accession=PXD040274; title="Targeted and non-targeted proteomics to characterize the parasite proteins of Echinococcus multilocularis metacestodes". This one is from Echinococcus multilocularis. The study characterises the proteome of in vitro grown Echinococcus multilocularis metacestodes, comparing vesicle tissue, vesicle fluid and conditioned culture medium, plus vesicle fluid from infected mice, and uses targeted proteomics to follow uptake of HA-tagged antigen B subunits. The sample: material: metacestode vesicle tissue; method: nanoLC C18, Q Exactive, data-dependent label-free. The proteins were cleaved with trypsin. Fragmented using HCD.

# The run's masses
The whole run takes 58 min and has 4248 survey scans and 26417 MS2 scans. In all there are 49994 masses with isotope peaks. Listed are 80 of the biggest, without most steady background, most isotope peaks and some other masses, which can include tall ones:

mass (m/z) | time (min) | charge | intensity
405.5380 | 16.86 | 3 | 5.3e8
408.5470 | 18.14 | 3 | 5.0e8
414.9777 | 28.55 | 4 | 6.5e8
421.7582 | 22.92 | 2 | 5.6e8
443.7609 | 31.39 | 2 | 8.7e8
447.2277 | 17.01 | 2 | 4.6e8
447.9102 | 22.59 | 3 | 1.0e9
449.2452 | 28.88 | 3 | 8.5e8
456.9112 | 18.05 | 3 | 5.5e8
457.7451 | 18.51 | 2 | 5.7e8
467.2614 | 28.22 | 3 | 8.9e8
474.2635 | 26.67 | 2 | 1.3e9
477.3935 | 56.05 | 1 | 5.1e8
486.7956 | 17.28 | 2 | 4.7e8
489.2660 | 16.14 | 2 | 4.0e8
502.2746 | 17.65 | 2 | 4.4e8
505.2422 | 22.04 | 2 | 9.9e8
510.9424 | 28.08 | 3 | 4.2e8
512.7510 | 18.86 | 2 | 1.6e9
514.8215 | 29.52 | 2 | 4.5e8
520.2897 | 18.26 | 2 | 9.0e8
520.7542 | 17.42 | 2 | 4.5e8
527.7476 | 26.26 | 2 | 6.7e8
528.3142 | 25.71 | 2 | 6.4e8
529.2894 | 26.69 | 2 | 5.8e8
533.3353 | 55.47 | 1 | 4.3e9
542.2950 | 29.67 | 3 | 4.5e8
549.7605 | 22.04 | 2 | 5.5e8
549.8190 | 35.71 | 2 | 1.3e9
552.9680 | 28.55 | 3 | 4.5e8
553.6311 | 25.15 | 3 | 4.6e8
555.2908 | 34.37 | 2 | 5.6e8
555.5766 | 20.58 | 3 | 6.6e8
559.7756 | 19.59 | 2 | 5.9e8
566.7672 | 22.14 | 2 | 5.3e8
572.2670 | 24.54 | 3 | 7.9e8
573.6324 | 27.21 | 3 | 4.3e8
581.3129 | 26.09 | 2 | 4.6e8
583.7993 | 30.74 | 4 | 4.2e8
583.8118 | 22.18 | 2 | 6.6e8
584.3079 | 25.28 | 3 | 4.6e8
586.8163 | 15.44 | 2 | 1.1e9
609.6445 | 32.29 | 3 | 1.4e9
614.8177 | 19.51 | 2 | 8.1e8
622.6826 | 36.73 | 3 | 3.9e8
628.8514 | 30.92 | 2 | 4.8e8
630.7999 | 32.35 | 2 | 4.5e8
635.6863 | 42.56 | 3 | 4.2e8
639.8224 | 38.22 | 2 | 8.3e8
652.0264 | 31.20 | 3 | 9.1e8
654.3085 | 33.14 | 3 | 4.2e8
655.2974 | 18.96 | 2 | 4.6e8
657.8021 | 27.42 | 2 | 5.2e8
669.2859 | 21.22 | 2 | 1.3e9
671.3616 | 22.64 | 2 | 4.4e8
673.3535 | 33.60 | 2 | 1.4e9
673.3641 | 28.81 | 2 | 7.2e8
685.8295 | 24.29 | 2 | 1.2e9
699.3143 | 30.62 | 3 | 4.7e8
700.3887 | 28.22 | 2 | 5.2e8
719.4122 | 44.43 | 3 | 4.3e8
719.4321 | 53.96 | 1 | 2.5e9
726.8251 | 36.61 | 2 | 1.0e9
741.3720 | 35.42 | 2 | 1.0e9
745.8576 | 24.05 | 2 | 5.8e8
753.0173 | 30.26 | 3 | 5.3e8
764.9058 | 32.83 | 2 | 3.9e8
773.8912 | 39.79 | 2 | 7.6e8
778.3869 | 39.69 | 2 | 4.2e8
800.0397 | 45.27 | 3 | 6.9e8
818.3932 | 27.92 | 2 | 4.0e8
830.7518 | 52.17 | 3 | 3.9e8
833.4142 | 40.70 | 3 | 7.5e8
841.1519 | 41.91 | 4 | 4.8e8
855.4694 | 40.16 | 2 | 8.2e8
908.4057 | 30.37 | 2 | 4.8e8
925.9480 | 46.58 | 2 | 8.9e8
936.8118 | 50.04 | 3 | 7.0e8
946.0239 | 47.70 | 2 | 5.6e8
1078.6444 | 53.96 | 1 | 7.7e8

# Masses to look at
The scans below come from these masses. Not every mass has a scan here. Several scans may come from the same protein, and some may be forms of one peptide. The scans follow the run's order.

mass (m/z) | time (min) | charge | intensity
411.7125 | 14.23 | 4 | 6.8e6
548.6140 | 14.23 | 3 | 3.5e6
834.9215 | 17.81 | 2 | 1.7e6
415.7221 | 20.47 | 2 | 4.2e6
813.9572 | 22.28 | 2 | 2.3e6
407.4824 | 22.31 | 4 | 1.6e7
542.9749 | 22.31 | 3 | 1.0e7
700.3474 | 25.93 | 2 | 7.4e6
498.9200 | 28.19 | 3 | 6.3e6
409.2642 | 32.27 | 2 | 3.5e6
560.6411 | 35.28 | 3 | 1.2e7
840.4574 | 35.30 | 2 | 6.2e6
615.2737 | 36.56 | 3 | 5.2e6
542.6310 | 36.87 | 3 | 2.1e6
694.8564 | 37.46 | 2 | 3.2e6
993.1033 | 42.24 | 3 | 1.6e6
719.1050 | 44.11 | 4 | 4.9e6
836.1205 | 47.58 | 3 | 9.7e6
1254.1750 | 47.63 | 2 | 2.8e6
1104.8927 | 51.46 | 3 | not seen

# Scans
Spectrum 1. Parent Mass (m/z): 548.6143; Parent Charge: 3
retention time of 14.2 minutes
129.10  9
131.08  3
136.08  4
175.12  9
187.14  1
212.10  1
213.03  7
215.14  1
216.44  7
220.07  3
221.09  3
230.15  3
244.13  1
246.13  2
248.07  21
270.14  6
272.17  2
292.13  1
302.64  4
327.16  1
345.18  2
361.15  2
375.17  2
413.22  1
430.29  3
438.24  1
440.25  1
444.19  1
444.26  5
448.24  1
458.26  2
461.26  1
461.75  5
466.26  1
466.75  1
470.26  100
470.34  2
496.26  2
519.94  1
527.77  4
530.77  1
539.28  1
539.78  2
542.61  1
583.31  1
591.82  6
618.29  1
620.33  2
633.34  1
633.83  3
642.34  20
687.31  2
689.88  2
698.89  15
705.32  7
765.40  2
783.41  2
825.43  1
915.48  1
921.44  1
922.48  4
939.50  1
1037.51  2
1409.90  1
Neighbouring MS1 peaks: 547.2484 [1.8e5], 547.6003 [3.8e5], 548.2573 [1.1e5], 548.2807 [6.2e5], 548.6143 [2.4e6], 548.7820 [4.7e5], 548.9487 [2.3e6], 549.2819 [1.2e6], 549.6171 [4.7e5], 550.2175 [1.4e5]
Proposed sequence: SC[Carbamidomethyl]LTKDPNQRPTAR
Confidence: 99%
From: non-specific serine/threonine protein kinase (EmuJ_000971600, A0A068YIA4)
Ions assigned: [(470.26, "y_8++"), (248.07, "b_2"), (642.34, "y_11++"), (698.89, "y_12++"), (175.12, "y_1"), (705.32, "b_6"), (270.14, "internal PTA"), (591.82, "y_10++"), (461.75, "y_8-NH3++"), (444.26, "y_4"), (527.77, "y_9++"), (922.48, "y_8-NH3"), (220.07, "a_2"), (230.15, "internal TK"), (633.83, "y_11-NH3++"), (458.26, "internal LTKD"), (689.88, "y_12-H2O++"), (345.18, "internal TKD"), (361.15, "b_3"), (496.26, "internal PNQR"), (1037.51, "y_9-NH3"), (687.31, "b_6-H2O"), (375.17, "internal C[Carbamidomethyl]LT"), (215.14, "internal LT"), (825.43, "y_7-NH3"), (327.16, "internal TKD-H2O"), (444.19, "b_4-H2O"), (466.26, "y_12+++"), (187.14, "internal LT-CO"), (633.34, "y_11-H2O++"), (212.10, "internal PN"), (542.61, "prec-H2O+++"), (461.26, "y_8-H2O++"), (413.22, "y_7-NH3++"), (244.13, "internal KD")]

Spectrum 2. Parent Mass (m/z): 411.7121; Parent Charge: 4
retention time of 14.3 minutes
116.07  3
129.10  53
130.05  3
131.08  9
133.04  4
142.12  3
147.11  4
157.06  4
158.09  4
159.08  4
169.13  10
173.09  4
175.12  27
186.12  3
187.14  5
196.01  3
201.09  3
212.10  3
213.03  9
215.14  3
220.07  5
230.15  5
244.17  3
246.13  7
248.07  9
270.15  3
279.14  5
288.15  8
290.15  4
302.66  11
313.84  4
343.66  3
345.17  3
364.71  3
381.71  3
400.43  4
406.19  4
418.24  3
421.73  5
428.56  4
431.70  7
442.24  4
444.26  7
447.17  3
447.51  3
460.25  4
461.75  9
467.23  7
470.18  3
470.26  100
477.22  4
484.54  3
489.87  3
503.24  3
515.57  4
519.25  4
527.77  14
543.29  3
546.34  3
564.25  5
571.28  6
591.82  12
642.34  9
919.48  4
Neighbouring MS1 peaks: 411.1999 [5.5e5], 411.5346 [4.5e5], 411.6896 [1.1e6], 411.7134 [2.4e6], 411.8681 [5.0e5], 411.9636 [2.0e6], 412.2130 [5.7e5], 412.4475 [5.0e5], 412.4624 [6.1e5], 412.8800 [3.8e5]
The same neutral mass as scan 1, at another charge and at about the same time. Shared peaks include scan 1's b_2, y_1, y_4, y_8++, y_9++, y_10++ and y_11++.
Proposed sequence: SC[Carbamidomethyl]LTKDPNQRPTAR
Confidence: 99%
From: non-specific serine/threonine protein kinase (EmuJ_000971600, A0A068YIA4)
Ions assigned: [(470.26, "y_8++"), (175.12, "y_1"), (527.77, "y_9++"), (591.82, "y_10++"), (248.07, "b_2"), (642.34, "y_11++"), (461.75, "y_8-NH3++"), (444.26, "y_4"), (421.73, "y_7++"), (230.15, "internal TK"), (187.14, "internal LT-CO"), (220.07, "a_2"), (428.56, "y_11+++"), (519.25, "y_9-NH3++"), (173.09, "internal TA"), (133.04, "Imm-C(cam)"), (313.84, "y_8+++"), (158.09, "y_1-NH3"), (345.17, "internal TKD"), (364.71, "y_6++"), (270.15, "internal PTA"), (215.14, "internal LT"), (212.10, "internal PN")]

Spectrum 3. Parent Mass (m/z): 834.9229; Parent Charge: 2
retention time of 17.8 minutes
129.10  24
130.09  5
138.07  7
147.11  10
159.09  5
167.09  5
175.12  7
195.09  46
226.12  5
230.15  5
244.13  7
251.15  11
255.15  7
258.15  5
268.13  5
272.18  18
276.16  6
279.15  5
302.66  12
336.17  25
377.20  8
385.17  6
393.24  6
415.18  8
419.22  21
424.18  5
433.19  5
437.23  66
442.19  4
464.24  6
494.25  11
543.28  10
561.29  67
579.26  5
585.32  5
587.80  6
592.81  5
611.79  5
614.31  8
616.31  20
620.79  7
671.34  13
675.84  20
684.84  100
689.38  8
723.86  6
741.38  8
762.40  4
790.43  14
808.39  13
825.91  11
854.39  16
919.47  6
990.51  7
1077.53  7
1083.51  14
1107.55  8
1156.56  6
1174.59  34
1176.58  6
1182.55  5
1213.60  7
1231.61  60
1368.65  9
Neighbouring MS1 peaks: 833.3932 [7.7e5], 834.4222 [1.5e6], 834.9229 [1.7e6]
Proposed sequence: WLHGPSAETKPSTEK at M+1
Confidence: 99%
From: Sj ts4 protein (EmuJ_000393000, A0A068XWY5)
Ions assigned: [(684.84, "y_13++"), (561.29, "y_5"), (437.23, "b_3"), (1231.61, "y_12"), (195.09, "internal HG"), (1174.59, "y_11"), (129.10, "y_1-H2O"), (419.22, "b_3-H2O"), (675.84, "y_13-H2O++"), (616.31, "y_12++"), (272.18, "a_2"), (790.43, "y_7"), (251.15, "internal LH"), (494.25, "b_4"), (825.91, "prec-NH3++"), (543.28, "y_5-H2O"), (147.11, "y_1"), (1368.65, "y_13"), (689.38, "y_6"), (614.31, "internal PSAETK"), (415.18, "internal PSTE"), (377.20, "y_3"), (1107.55, "b_10"), (741.38, "y_14++"), (990.51, "y_9"), (1077.53, "y_10"), (1213.60, "y_12-H2O"), (464.24, "y_4"), (919.47, "y_8"), (276.16, "y_2"), (385.17, "internal PSAE"), (587.80, "y_11++"), (258.15, "y_2-H2O"), (130.09, "y_1-NH3"), (230.15, "internal TK"), (167.09, "internal HG-CO"), (159.09, "Imm-W")]

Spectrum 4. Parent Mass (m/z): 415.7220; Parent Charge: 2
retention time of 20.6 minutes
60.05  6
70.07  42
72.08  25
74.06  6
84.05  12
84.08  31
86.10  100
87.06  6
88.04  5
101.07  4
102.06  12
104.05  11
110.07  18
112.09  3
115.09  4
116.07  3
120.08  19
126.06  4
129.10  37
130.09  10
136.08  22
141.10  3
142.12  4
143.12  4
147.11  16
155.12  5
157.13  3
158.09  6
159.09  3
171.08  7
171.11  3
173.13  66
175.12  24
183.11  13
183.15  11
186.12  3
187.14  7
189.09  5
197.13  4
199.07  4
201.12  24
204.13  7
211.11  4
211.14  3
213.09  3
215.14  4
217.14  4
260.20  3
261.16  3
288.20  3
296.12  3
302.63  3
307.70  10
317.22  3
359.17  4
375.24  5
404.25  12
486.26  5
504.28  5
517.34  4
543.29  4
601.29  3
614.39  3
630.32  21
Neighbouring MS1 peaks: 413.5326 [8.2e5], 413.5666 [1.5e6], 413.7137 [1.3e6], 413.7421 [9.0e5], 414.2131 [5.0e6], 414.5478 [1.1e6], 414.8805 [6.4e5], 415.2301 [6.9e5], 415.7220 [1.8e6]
Proposed sequence: SLGQSPNK
Confidence: 55%
Competing matches: ITNGSPGGK - 25%
From: Expressed conserved protein (EmuJ_001093500, A0A068YIS3), if the peptide is right
Ions assigned, assuming the first: [(86.10, "Imm-L/I"), (173.13, "a_2"), (70.07, "Imm-P"), (129.10, "y_1-H2O"), (84.08, "Imm-K-NH3"), (201.12, "b_2"), (630.32, "y_6"), (147.11, "y_1"), (183.11, "b_2-H2O"), (84.05, "Imm-Q-NH3"), (130.09, "y_1-NH3"), (87.06, "Imm-N"), (60.05, "a_1"), (143.12, "internal LG-CO"), (101.07, "Imm-Q"), (171.11, "internal LG"), (261.16, "y_2")]

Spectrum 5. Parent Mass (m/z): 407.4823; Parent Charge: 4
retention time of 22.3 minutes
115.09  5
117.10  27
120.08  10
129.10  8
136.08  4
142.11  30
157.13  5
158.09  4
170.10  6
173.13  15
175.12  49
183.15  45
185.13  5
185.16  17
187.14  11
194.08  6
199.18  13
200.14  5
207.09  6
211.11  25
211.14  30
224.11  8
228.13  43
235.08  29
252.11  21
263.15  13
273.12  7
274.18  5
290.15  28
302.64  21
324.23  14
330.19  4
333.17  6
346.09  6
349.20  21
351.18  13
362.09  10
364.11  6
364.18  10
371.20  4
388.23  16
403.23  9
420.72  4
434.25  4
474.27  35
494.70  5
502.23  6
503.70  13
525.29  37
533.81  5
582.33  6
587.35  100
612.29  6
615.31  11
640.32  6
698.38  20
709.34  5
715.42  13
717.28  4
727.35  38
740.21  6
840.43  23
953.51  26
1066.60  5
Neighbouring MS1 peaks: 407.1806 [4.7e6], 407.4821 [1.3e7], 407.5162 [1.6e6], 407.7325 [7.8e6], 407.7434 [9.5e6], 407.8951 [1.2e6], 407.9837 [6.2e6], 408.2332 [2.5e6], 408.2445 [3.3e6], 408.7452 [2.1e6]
Proposed sequence: IVNHPILISDHNVR
Confidence: 98%
From: Sorting nexin 2 (EmuJ_000828200, A0A068Y7D1)
Ions assigned: [(175.12, "y_1"), (727.35, "y_6"), (525.29, "y_4"), (953.51, "y_8"), (840.43, "y_7"), (185.16, "a_2"), (388.23, "y_3"), (324.23, "internal PIL"), (263.15, "y_4++"), (351.18, "internal VNH"), (364.18, "y_6++"), (403.23, "prec-NH3++++"), (640.32, "y_5"), (582.33, "y_10++"), (709.34, "y_6-H2O"), (274.18, "y_2"), (533.81, "y_9++"), (1066.60, "y_9"), (420.72, "y_7++"), (371.20, "y_3-NH3"), (434.25, "y_11+++"), (158.09, "y_1-NH3")]

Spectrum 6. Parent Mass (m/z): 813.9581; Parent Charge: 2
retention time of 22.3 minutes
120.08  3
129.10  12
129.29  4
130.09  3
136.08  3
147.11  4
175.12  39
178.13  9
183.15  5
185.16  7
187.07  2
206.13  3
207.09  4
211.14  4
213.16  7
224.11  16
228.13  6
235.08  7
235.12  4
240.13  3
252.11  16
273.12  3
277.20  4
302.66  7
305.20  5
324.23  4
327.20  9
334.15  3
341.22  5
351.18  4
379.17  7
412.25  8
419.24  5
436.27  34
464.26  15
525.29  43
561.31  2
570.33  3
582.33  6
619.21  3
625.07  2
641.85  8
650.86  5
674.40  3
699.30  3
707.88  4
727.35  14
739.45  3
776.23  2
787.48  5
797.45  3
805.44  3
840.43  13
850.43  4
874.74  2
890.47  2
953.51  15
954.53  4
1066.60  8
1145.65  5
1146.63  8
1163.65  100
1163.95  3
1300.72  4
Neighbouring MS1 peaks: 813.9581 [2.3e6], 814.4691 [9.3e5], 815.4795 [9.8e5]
Same neutral mass as scan 5, in a different charge state and at about the same time. The peaks in common include scan 5's y_1, y_4, y_6, y_7, y_8, y_9 and y_10++.
Proposed sequence: IVNHPILISDHNVR
Confidence: 99%
From: Sorting nexin 2 (EmuJ_000828200, A0A068Y7D1)
Ions assigned: [(1163.65, "y_10"), (525.29, "y_4"), (175.12, "y_1"), (436.27, "a_4"), (252.11, "internal NH"), (224.11, "internal NH-CO"), (464.26, "b_4"), (953.51, "y_8"), (727.35, "y_6"), (840.43, "y_7"), (327.20, "b_3"), (641.85, "y_11-H2O++"), (1146.63, "y_10-NH3"), (1066.60, "y_9"), (185.16, "a_2"), (213.16, "b_2"), (582.33, "y_10++"), (1145.65, "y_10-H2O"), (650.86, "y_11++"), (787.48, "b_7"), (183.15, "internal PI-CO"), (1300.72, "y_11"), (211.14, "internal PI"), (324.23, "internal PIL"), (351.18, "internal VNH"), (707.88, "y_12++"), (235.12, "internal HP"), (674.40, "b_6"), (805.44, "prec-NH3++"), (561.31, "b_5")]

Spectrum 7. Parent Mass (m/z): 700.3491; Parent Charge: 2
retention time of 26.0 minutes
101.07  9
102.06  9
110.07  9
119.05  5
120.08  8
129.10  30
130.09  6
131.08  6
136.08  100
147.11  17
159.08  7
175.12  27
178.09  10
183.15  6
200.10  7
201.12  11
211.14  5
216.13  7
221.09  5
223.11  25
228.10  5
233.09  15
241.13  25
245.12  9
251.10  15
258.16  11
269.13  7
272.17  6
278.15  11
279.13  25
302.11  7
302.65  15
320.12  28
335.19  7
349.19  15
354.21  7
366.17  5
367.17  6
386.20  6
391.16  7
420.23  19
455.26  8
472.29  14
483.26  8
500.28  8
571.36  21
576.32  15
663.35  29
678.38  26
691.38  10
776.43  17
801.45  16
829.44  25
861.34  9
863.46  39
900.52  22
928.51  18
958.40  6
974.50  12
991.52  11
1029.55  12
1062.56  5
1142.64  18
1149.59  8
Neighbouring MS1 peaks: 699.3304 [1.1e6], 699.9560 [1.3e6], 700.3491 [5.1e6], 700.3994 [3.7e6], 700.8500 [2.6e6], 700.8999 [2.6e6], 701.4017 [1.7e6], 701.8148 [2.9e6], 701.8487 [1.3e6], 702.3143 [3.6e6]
Proposed sequence: YSSAQSLSGVAAMK
Confidence: 99%
From: Sorting nexin 2 (EmuJ_000828200, A0A068Y7D1)
Ions assigned: [(136.08, "Imm-Y"), (863.46, "y_9"), (129.10, "y_1-H2O"), (663.35, "y_7"), (320.12, "b_3-H2O"), (223.11, "a_2"), (420.23, "y_4"), (776.43, "y_8"), (147.11, "y_1"), (251.10, "b_2"), (349.19, "y_3"), (233.09, "b_2-H2O"), (576.32, "y_6"), (974.50, "y_10-NH3"), (991.52, "y_10"), (278.15, "y_2"), (201.12, "internal SL"), (101.07, "Imm-Q"), (1149.59, "y_12"), (200.10, "internal AQ"), (159.08, "internal SA"), (391.16, "b_4-H2O"), (131.08, "internal SA-CO"), (130.09, "y_1-NH3"), (1062.56, "y_11")]
Probable co-eluting peptide: TRIEVTEVPISR (2+, m/z 700.40): y_1 175.12, b_2 258.16, y_4 472.29, b_4 500.28, y_5 571.36, y_7 801.45, b_7 829.44, y_8 900.52, b_8 928.51, y_9 1029.55, y_10 1142.64

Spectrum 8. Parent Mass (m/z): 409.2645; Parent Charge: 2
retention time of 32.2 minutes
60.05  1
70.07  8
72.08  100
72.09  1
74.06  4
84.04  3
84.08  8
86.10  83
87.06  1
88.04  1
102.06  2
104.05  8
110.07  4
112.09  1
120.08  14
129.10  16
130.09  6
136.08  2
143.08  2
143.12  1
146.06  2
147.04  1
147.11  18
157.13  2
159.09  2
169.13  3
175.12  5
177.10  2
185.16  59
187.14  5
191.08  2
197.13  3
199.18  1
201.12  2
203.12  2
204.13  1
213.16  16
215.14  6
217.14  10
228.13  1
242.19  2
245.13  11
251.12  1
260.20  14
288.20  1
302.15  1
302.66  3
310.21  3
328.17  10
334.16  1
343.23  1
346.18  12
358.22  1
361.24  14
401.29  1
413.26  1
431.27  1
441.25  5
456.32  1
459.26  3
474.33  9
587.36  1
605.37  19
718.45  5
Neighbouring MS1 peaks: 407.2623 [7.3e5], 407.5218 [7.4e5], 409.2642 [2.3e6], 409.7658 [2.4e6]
Proposed sequence: VLMLTLK
Confidence: 99%
From: non-specific serine/threonine protein kinase (EmuJ_000971600, A0A068YIA4)
Ions assigned: [(72.08, "Imm-V"), (86.10, "Imm-L/I"), (185.16, "a_2"), (605.37, "y_5"), (147.11, "y_1"), (129.10, "y_1-H2O"), (213.16, "b_2"), (260.20, "y_2"), (361.24, "y_3"), (346.18, "internal MLT"), (245.13, "internal LM"), (328.17, "internal MLT-H2O"), (217.14, "internal LM-CO"), (474.33, "y_4"), (104.05, "Imm-M"), (84.08, "Imm-K-NH3"), (130.09, "y_1-NH3"), (215.14, "internal LT"), (718.45, "y_6"), (187.14, "internal LT-CO"), (74.06, "Imm-T"), (197.13, "internal LT-H2O"), (459.26, "internal LMLT"), (242.19, "y_2-H2O"), (587.36, "y_5-H2O"), (456.32, "y_4-H2O"), (343.23, "y_3-H2O"), (358.22, "internal LML")]

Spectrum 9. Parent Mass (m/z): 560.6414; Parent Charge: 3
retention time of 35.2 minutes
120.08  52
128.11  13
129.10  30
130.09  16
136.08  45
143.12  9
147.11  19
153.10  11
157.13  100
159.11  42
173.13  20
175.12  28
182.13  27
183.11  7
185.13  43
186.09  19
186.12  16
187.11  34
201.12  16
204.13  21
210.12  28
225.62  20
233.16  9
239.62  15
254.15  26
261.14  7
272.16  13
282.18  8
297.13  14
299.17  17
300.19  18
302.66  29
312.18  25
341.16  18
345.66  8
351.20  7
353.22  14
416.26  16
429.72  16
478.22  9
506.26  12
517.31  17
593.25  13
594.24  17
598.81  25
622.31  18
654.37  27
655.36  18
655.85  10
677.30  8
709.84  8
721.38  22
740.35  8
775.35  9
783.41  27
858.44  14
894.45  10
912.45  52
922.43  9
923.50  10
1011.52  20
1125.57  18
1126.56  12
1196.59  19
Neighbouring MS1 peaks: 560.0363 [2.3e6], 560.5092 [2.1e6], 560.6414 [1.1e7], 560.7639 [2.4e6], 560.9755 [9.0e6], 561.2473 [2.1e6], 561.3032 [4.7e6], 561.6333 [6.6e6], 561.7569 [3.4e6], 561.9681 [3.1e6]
Proposed sequence: ALSVLANVEEHTGLAR
Confidence: 99%
From: Sorting nexin 2 (EmuJ_000828200, A0A068Y7D1)
Ions assigned: [(157.13, "a_2"), (912.45, "y_8"), (185.13, "b_2"), (175.12, "y_1"), (654.37, "y_6"), (783.41, "y_7"), (254.15, "b_3-H2O"), (598.81, "y_11++"), (1011.52, "y_9"), (1196.59, "y_11"), (655.36, "y_12++"), (1125.57, "y_10"), (300.19, "internal LSV"), (517.31, "y_5"), (299.17, "internal LAN"), (416.26, "y_4"), (353.22, "b_4-H2O"), (272.16, "b_3"), (506.26, "y_9++"), (894.45, "y_8-H2O"), (282.18, "internal LSV-H2O")]

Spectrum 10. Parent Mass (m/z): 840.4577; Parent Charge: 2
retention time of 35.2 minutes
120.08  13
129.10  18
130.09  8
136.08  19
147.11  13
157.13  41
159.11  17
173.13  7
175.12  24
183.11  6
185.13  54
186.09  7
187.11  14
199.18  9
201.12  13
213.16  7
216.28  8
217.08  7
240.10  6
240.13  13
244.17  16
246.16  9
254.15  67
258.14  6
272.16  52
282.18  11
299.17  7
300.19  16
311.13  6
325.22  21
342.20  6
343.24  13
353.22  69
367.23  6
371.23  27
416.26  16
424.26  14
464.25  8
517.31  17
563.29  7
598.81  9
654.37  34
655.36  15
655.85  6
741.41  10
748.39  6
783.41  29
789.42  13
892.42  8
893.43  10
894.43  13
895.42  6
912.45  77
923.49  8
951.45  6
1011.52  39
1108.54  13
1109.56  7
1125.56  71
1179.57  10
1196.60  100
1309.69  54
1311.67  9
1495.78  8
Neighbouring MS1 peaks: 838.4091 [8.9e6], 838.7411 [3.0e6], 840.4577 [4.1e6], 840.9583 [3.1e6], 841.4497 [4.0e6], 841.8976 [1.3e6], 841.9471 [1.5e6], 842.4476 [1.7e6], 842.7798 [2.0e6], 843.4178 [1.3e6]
Same neutral mass as scan 9, in a different charge state and at about the same time. Shared peaks include scan 9's y_5, y_6, y_7, y_8, y_9, y_10, y_11 and y_11++.
Proposed sequence: ALSVLANVEEHTGLAR
Confidence: 99%
From: Sorting nexin 2 (EmuJ_000828200, A0A068Y7D1)
Ions assigned: [(1196.60, "y_11"), (912.45, "y_8"), (1125.56, "y_10"), (353.22, "b_4-H2O"), (254.15, "b_3-H2O"), (1309.69, "y_12"), (185.13, "b_2"), (272.16, "b_3"), (157.13, "a_2"), (1011.52, "y_9"), (654.37, "y_6"), (783.41, "y_7"), (371.23, "b_4"), (175.12, "y_1"), (159.11, "internal SV-CO"), (517.31, "y_5"), (300.19, "internal LSV"), (416.26, "y_4"), (244.17, "a_3"), (187.11, "internal SV"), (1108.54, "y_10-NH3"), (201.12, "internal LS"), (343.24, "a_4"), (282.18, "internal LSV-H2O"), (1179.57, "y_11-NH3"), (598.81, "y_11++"), (246.16, "y_2"), (1495.78, "y_14"), (299.17, "internal LAN"), (186.09, "internal AN"), (563.29, "y_10++"), (213.16, "internal VL"), (173.13, "internal LS-CO"), (895.42, "y_8-NH3"), (748.39, "y_14++"), (183.11, "internal LS-H2O")]

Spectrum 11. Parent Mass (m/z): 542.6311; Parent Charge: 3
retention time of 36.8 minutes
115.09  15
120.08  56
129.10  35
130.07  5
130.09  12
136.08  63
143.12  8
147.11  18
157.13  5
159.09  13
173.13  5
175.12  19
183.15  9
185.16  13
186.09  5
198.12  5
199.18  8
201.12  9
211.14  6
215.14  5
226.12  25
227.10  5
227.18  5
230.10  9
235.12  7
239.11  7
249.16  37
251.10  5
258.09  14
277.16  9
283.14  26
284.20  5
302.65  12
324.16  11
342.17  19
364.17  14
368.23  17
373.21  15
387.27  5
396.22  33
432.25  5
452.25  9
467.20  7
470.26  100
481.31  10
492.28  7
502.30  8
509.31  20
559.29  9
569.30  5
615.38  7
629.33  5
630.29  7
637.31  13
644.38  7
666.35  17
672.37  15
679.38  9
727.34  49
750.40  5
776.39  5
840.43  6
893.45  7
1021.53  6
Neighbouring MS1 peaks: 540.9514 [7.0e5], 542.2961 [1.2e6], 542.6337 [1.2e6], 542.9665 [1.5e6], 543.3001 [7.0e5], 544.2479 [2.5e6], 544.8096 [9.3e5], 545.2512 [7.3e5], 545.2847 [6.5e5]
Proposed sequence: YIPQGLIIPC[Carbamidomethyl]PPEK at M+1
Confidence: 99%
From: Sorting nexin 2 (EmuJ_000828200, A0A068Y7D1)
Ions assigned: [(470.26, "y_4"), (136.08, "Imm-Y"), (727.34, "y_6"), (249.16, "a_2"), (129.10, "y_1-H2O"), (396.22, "internal IPQG"), (283.14, "internal PQG"), (226.12, "internal PQ"), (509.31, "internal PQGLI"), (147.11, "y_1"), (666.35, "y_12-NH3++"), (373.21, "y_3"), (672.37, "b_6"), (364.17, "y_6++"), (258.09, "internal PC[Carbamidomethyl]"), (130.09, "y_1-NH3"), (324.16, "internal PPE"), (183.15, "internal IP-CO"), (230.10, "internal PC[Carbamidomethyl]-CO"), (277.16, "b_2"), (559.29, "b_5"), (452.25, "y_4-H2O"), (199.18, "internal LI-CO"), (630.29, "y_5"), (211.14, "internal IP"), (840.43, "y_7"), (284.20, "internal GLI"), (227.10, "internal PE"), (198.12, "internal PQ-CO"), (186.09, "internal QG"), (227.18, "internal LI")]

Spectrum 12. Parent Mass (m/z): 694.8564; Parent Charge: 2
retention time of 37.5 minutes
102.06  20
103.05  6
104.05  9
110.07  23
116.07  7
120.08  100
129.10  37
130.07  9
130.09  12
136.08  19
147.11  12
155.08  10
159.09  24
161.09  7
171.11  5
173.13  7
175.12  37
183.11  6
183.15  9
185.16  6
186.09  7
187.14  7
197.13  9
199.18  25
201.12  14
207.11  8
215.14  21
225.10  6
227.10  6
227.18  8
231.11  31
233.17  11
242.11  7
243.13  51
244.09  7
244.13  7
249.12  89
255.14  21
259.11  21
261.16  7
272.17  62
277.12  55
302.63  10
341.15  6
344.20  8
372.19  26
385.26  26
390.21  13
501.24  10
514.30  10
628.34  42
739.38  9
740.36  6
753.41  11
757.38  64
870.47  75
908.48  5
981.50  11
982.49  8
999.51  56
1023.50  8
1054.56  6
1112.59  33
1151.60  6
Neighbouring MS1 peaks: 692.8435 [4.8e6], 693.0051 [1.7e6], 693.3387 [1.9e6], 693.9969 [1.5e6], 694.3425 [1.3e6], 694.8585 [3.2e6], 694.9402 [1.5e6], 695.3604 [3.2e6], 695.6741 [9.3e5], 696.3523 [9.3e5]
Proposed sequence: EFLELENELPR
Confidence: 99%
From: Sorting nexin 2 (EmuJ_000828200, A0A068Y7D1)
Ions assigned: [(120.08, "Imm-F"), (249.12, "a_2"), (870.47, "y_7"), (757.38, "y_6"), (272.17, "y_2"), (999.51, "y_8"), (277.12, "b_2"), (243.13, "internal LE"), (628.34, "y_5"), (175.12, "y_1"), (1112.59, "y_9"), (372.19, "b_3-H2O"), (385.26, "y_3"), (255.14, "y_2-NH3"), (215.14, "internal LE-CO"), (259.11, "b_2-H2O"), (102.06, "a_1"), (390.21, "b_3"), (981.50, "y_8-H2O"), (233.17, "internal FL-CO"), (514.30, "y_4"), (501.24, "b_4-H2O"), (739.38, "y_6-H2O"), (982.49, "y_8-NH3"), (244.09, "internal EN"), (261.16, "internal FL"), (740.36, "y_6-NH3")]

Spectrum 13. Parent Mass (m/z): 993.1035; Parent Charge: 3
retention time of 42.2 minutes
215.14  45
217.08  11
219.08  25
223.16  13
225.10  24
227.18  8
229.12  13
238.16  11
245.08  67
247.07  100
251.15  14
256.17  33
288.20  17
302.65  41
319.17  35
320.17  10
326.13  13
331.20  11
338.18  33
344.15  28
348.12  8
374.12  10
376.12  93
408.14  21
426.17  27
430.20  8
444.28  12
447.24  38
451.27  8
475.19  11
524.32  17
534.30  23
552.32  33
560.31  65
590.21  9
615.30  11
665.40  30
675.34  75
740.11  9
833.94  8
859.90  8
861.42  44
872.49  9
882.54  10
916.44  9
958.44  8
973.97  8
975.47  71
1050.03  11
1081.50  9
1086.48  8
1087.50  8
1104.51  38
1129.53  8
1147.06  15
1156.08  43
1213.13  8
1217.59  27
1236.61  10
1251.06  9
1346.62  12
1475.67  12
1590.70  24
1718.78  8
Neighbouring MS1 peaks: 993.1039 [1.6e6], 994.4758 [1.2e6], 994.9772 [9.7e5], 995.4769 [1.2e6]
Proposed sequence: MDEVDEYFDLKDEELENWDIQGSR at M+2
Confidence: 99%
From: Sorting nexin 2 (EmuJ_000828200, A0A068Y7D1)
Ions assigned: [(247.07, "b_2"), (376.12, "b_3"), (675.34, "y_6"), (975.47, "y_8"), (245.08, "internal DE"), (560.31, "y_5"), (861.42, "y_7"), (447.24, "y_4"), (1104.51, "y_9"), (319.17, "y_3"), (344.15, "internal DEV"), (426.17, "internal YFD"), (1217.59, "y_10"), (219.08, "a_2"), (1590.70, "y_13"), (408.14, "internal DEY"), (326.13, "internal DEV-H2O"), (229.12, "internal EV"), (1475.67, "y_12"), (1346.62, "y_11"), (217.08, "internal DE-CO"), (475.19, "b_4"), (916.44, "y_15++"), (1251.06, "y_20++"), (590.21, "b_5"), (859.90, "y_14++"), (958.44, "y_8-NH3"), (1718.78, "y_14"), (348.12, "a_3"), (430.20, "y_4-NH3"), (973.97, "y_16++")]

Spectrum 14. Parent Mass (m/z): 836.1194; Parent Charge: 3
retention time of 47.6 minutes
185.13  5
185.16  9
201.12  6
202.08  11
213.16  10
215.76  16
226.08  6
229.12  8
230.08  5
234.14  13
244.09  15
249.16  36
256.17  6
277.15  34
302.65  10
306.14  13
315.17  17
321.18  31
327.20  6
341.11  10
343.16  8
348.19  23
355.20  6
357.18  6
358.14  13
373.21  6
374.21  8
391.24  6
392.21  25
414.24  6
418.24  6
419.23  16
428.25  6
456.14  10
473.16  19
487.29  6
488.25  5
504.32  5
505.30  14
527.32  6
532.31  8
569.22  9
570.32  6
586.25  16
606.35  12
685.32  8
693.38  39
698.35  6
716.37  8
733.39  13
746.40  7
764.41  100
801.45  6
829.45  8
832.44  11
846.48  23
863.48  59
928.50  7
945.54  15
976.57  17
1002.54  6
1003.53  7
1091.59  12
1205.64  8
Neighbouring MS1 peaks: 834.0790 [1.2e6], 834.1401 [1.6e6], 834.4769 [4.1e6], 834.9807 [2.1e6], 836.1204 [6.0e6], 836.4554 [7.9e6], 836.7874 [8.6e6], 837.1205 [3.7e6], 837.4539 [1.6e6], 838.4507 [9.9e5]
Proposed sequence: LYAALSNLVLDQNDLVASTLASSK
Confidence: 99%
From: Sorting nexin 2 (EmuJ_000828200, A0A068Y7D1)
Ions assigned: [(764.41, "y_8"), (863.48, "y_9"), (693.38, "y_7"), (249.16, "a_2"), (277.15, "b_2"), (321.18, "y_3"), (392.21, "y_4"), (846.48, "b_8"), (348.19, "b_3"), (473.16, "internal DQND"), (315.17, "internal LSN"), (976.57, "y_10"), (419.23, "b_4"), (945.54, "b_9"), (244.09, "internal DQ"), (505.30, "y_5"), (358.14, "internal DQN"), (306.14, "internal YAA"), (234.14, "y_2"), (733.39, "b_7"), (606.35, "y_6"), (1091.59, "y_11"), (202.08, "internal SN"), (213.16, "internal LV"), (185.16, "internal LV-CO"), (229.12, "internal LD"), (1205.64, "y_12"), (374.21, "y_4-H2O"), (829.45, "b_8-NH3"), (343.16, "internal NDL"), (532.31, "b_5"), (746.40, "y_8-H2O"), (357.18, "internal LDQ"), (487.29, "y_5-H2O"), (428.25, "internal LSNL"), (256.17, "internal AAL"), (327.20, "internal NLV"), (414.24, "internal SNLV"), (201.12, "internal LS"), (373.21, "internal ASTL"), (391.24, "a_4"), (230.08, "internal ND"), (504.32, "a_5"), (185.13, "internal AL")]

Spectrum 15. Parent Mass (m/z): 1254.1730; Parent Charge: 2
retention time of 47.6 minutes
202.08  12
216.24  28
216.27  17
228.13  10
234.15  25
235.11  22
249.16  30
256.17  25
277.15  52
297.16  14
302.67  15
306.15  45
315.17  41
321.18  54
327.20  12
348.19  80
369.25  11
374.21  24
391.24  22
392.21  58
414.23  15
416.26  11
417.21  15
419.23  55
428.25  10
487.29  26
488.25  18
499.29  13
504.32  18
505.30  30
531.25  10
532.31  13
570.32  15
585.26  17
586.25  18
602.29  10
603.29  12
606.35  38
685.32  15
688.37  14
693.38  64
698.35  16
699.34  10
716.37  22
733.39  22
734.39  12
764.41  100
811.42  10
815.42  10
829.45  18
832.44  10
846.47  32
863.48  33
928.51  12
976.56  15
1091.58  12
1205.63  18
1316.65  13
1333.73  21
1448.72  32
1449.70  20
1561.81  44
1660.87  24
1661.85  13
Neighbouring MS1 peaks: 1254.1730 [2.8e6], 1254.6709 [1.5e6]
Proposed sequence: LYAALSNLVLDQNDLVASTLASSK at M+1
Confidence: 99%
From: Sorting nexin 2 (EmuJ_000828200, A0A068Y7D1)
Ions assigned: [(764.41, "y_8"), (348.19, "b_3"), (693.38, "y_7"), (392.21, "y_4"), (419.23, "b_4"), (321.18, "y_3"), (277.15, "b_2"), (306.15, "internal YAA"), (1561.81, "y_15"), (315.17, "internal LSN"), (606.35, "y_6"), (863.48, "y_9"), (846.47, "b_8"), (1448.72, "y_14"), (505.30, "y_5"), (249.16, "a_2"), (487.29, "y_5-H2O"), (234.15, "y_2"), (256.17, "internal AAL"), (1660.87, "y_16"), (374.21, "y_4-H2O"), (391.24, "a_4"), (235.11, "internal YA"), (716.37, "b_7-NH3"), (733.39, "b_7"), (829.45, "b_8-NH3"), (504.32, "a_5"), (1205.63, "y_12"), (976.56, "y_10"), (414.23, "internal SNLV"), (297.16, "internal LSN-H2O"), (532.31, "b_5"), (928.51, "b_9-NH3"), (327.20, "internal NLV"), (202.08, "internal SN"), (428.25, "internal LSNL"), (228.13, "internal NL")]

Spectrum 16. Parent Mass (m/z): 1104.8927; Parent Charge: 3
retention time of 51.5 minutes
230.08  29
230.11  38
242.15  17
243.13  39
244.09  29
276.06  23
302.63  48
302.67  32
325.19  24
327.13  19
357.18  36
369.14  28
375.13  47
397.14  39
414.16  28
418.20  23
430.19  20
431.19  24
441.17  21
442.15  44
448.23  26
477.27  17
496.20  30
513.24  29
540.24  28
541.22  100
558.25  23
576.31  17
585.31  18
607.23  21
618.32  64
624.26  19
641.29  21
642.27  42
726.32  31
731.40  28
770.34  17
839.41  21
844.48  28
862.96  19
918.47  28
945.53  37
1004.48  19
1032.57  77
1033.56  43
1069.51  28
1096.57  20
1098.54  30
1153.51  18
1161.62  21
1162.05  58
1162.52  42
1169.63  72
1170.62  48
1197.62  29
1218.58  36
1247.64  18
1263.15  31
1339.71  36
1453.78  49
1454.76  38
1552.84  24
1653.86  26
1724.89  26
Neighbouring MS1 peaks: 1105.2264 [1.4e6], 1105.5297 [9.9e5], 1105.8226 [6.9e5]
Proposed sequence: QTDNVTQMAIDQ[Deamidated]LQATVNGLHSTLLSLNER at M+1
Confidence: 35%
Competing matches: QTDNVTQMAIDQLQ[Deamidated]ATVNGLHSTLLSLNER at M+1 - 35%; QTDNVTQMAIDQLQATVNGLHSTLLSLNER at M+2 - 15%
From: Sj ts4 protein (EmuJ_000393000, A0A068XWY5)
Ions assigned, assuming the first: [(541.22, "b_5-NH3"), (1032.57, "y_9"), (1169.63, "y_10"), (618.32, "y_5"), (1453.78, "y_13"), (442.15, "b_4-NH3"), (642.27, "b_6-NH3"), (243.13, "internal Q[Deamidated]L"), (230.11, "b_2"), (945.53, "y_8"), (1339.71, "y_12"), (357.18, "internal LNE"), (1263.15, "y_23++"), (1098.54, "prec-H2O+++"), (244.09, "internal NE"), (1197.62, "y_22++"), (230.08, "internal DN"), (918.47, "y_17-NH3++"), (540.24, "b_5-H2O"), (731.40, "y_6"), (844.48, "y_7"), (1724.89, "y_16"), (1653.86, "y_15"), (1552.84, "y_14"), (431.19, "internal MAID"), (418.20, "y_3"), (558.25, "b_5"), (441.17, "b_4-H2O"), (641.29, "b_6-H2O"), (1096.57, "y_20-H2O++"), (430.19, "internal TDNV"), (862.96, "y_16++"), (327.13, "b_3-H2O"), (585.31, "y_10++"), (242.15, "internal LQ"), (576.31, "y_10-H2O++"), (770.34, "b_7-NH3")]

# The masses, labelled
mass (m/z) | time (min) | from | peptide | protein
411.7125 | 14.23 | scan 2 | SC[Carbamidomethyl]LTKDPNQRPTAR | non-specific serine/threonine protein kinase (A0A068YIA4)
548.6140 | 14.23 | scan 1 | SC[Carbamidomethyl]LTKDPNQRPTAR | non-specific serine/threonine protein kinase (A0A068YIA4)
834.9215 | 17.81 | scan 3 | WLHGPSAETKPSTEK at M+1 | Sj ts4 protein (A0A068XWY5)
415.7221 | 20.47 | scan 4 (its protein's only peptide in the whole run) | SLGQSPNK (uncertain) | Expressed conserved protein (A0A068YIS3), if the peptide is right (rests on one peptide)
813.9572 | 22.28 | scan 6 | IVNHPILISDHNVR | Sorting nexin 2 (A0A068Y7D1)
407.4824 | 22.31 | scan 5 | IVNHPILISDHNVR | Sorting nexin 2 (A0A068Y7D1)
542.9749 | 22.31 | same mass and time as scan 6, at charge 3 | IVNHPILISDHNVR | Sorting nexin 2 (A0A068Y7D1)
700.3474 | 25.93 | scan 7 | YSSAQSLSGVAAMK | Sorting nexin 2 (A0A068Y7D1)
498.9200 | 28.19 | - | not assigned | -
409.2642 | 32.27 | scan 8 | VLMLTLK | non-specific serine/threonine protein kinase (A0A068YIA4)
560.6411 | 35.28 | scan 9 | ALSVLANVEEHTGLAR | Sorting nexin 2 (A0A068Y7D1)
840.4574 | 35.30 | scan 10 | ALSVLANVEEHTGLAR | Sorting nexin 2 (A0A068Y7D1)
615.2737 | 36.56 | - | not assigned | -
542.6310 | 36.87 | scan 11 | YIPQGLIIPC[Carbamidomethyl]PPEK at M+1 | Sorting nexin 2 (A0A068Y7D1)
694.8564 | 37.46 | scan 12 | EFLELENELPR | Sorting nexin 2 (A0A068Y7D1)
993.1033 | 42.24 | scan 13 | MDEVDEYFDLKDEELENWDIQGSR at M+2 | Sorting nexin 2 (A0A068Y7D1)
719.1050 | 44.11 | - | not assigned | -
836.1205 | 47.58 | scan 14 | LYAALSNLVLDQNDLVASTLASSK | Sorting nexin 2 (A0A068Y7D1)
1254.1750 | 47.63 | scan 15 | LYAALSNLVLDQNDLVASTLASSK at M+1 | Sorting nexin 2 (A0A068Y7D1)
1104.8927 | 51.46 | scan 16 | QTDNVTQMAIDQ[Deamidated]LQATVNGLHSTLLSLNER at M+1 (uncertain) | Sj ts4 protein (A0A068XWY5)

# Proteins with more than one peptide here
- Scans 1, 2 and 8: 2 peptides of non-specific serine/threonine protein kinase (EmuJ_000971600, A0A068YIA4). These scans cover residues 248-254 and 283-296 of its 606 residues.
- Scans 3 and 16: 2 peptides of Sj ts4 protein (EmuJ_000393000, A0A068XWY5). These scans cover residues 237-266 and 270-284 of its 316 residues.
- Scans 5, 6, 7, 9, 10, 11, 12, 13, 14 and 15: 7 peptides of Sorting nexin 2 (EmuJ_000828200, A0A068Y7D1). These scans cover residues 58-71, 106-144 and 160-223 of its 391 residues.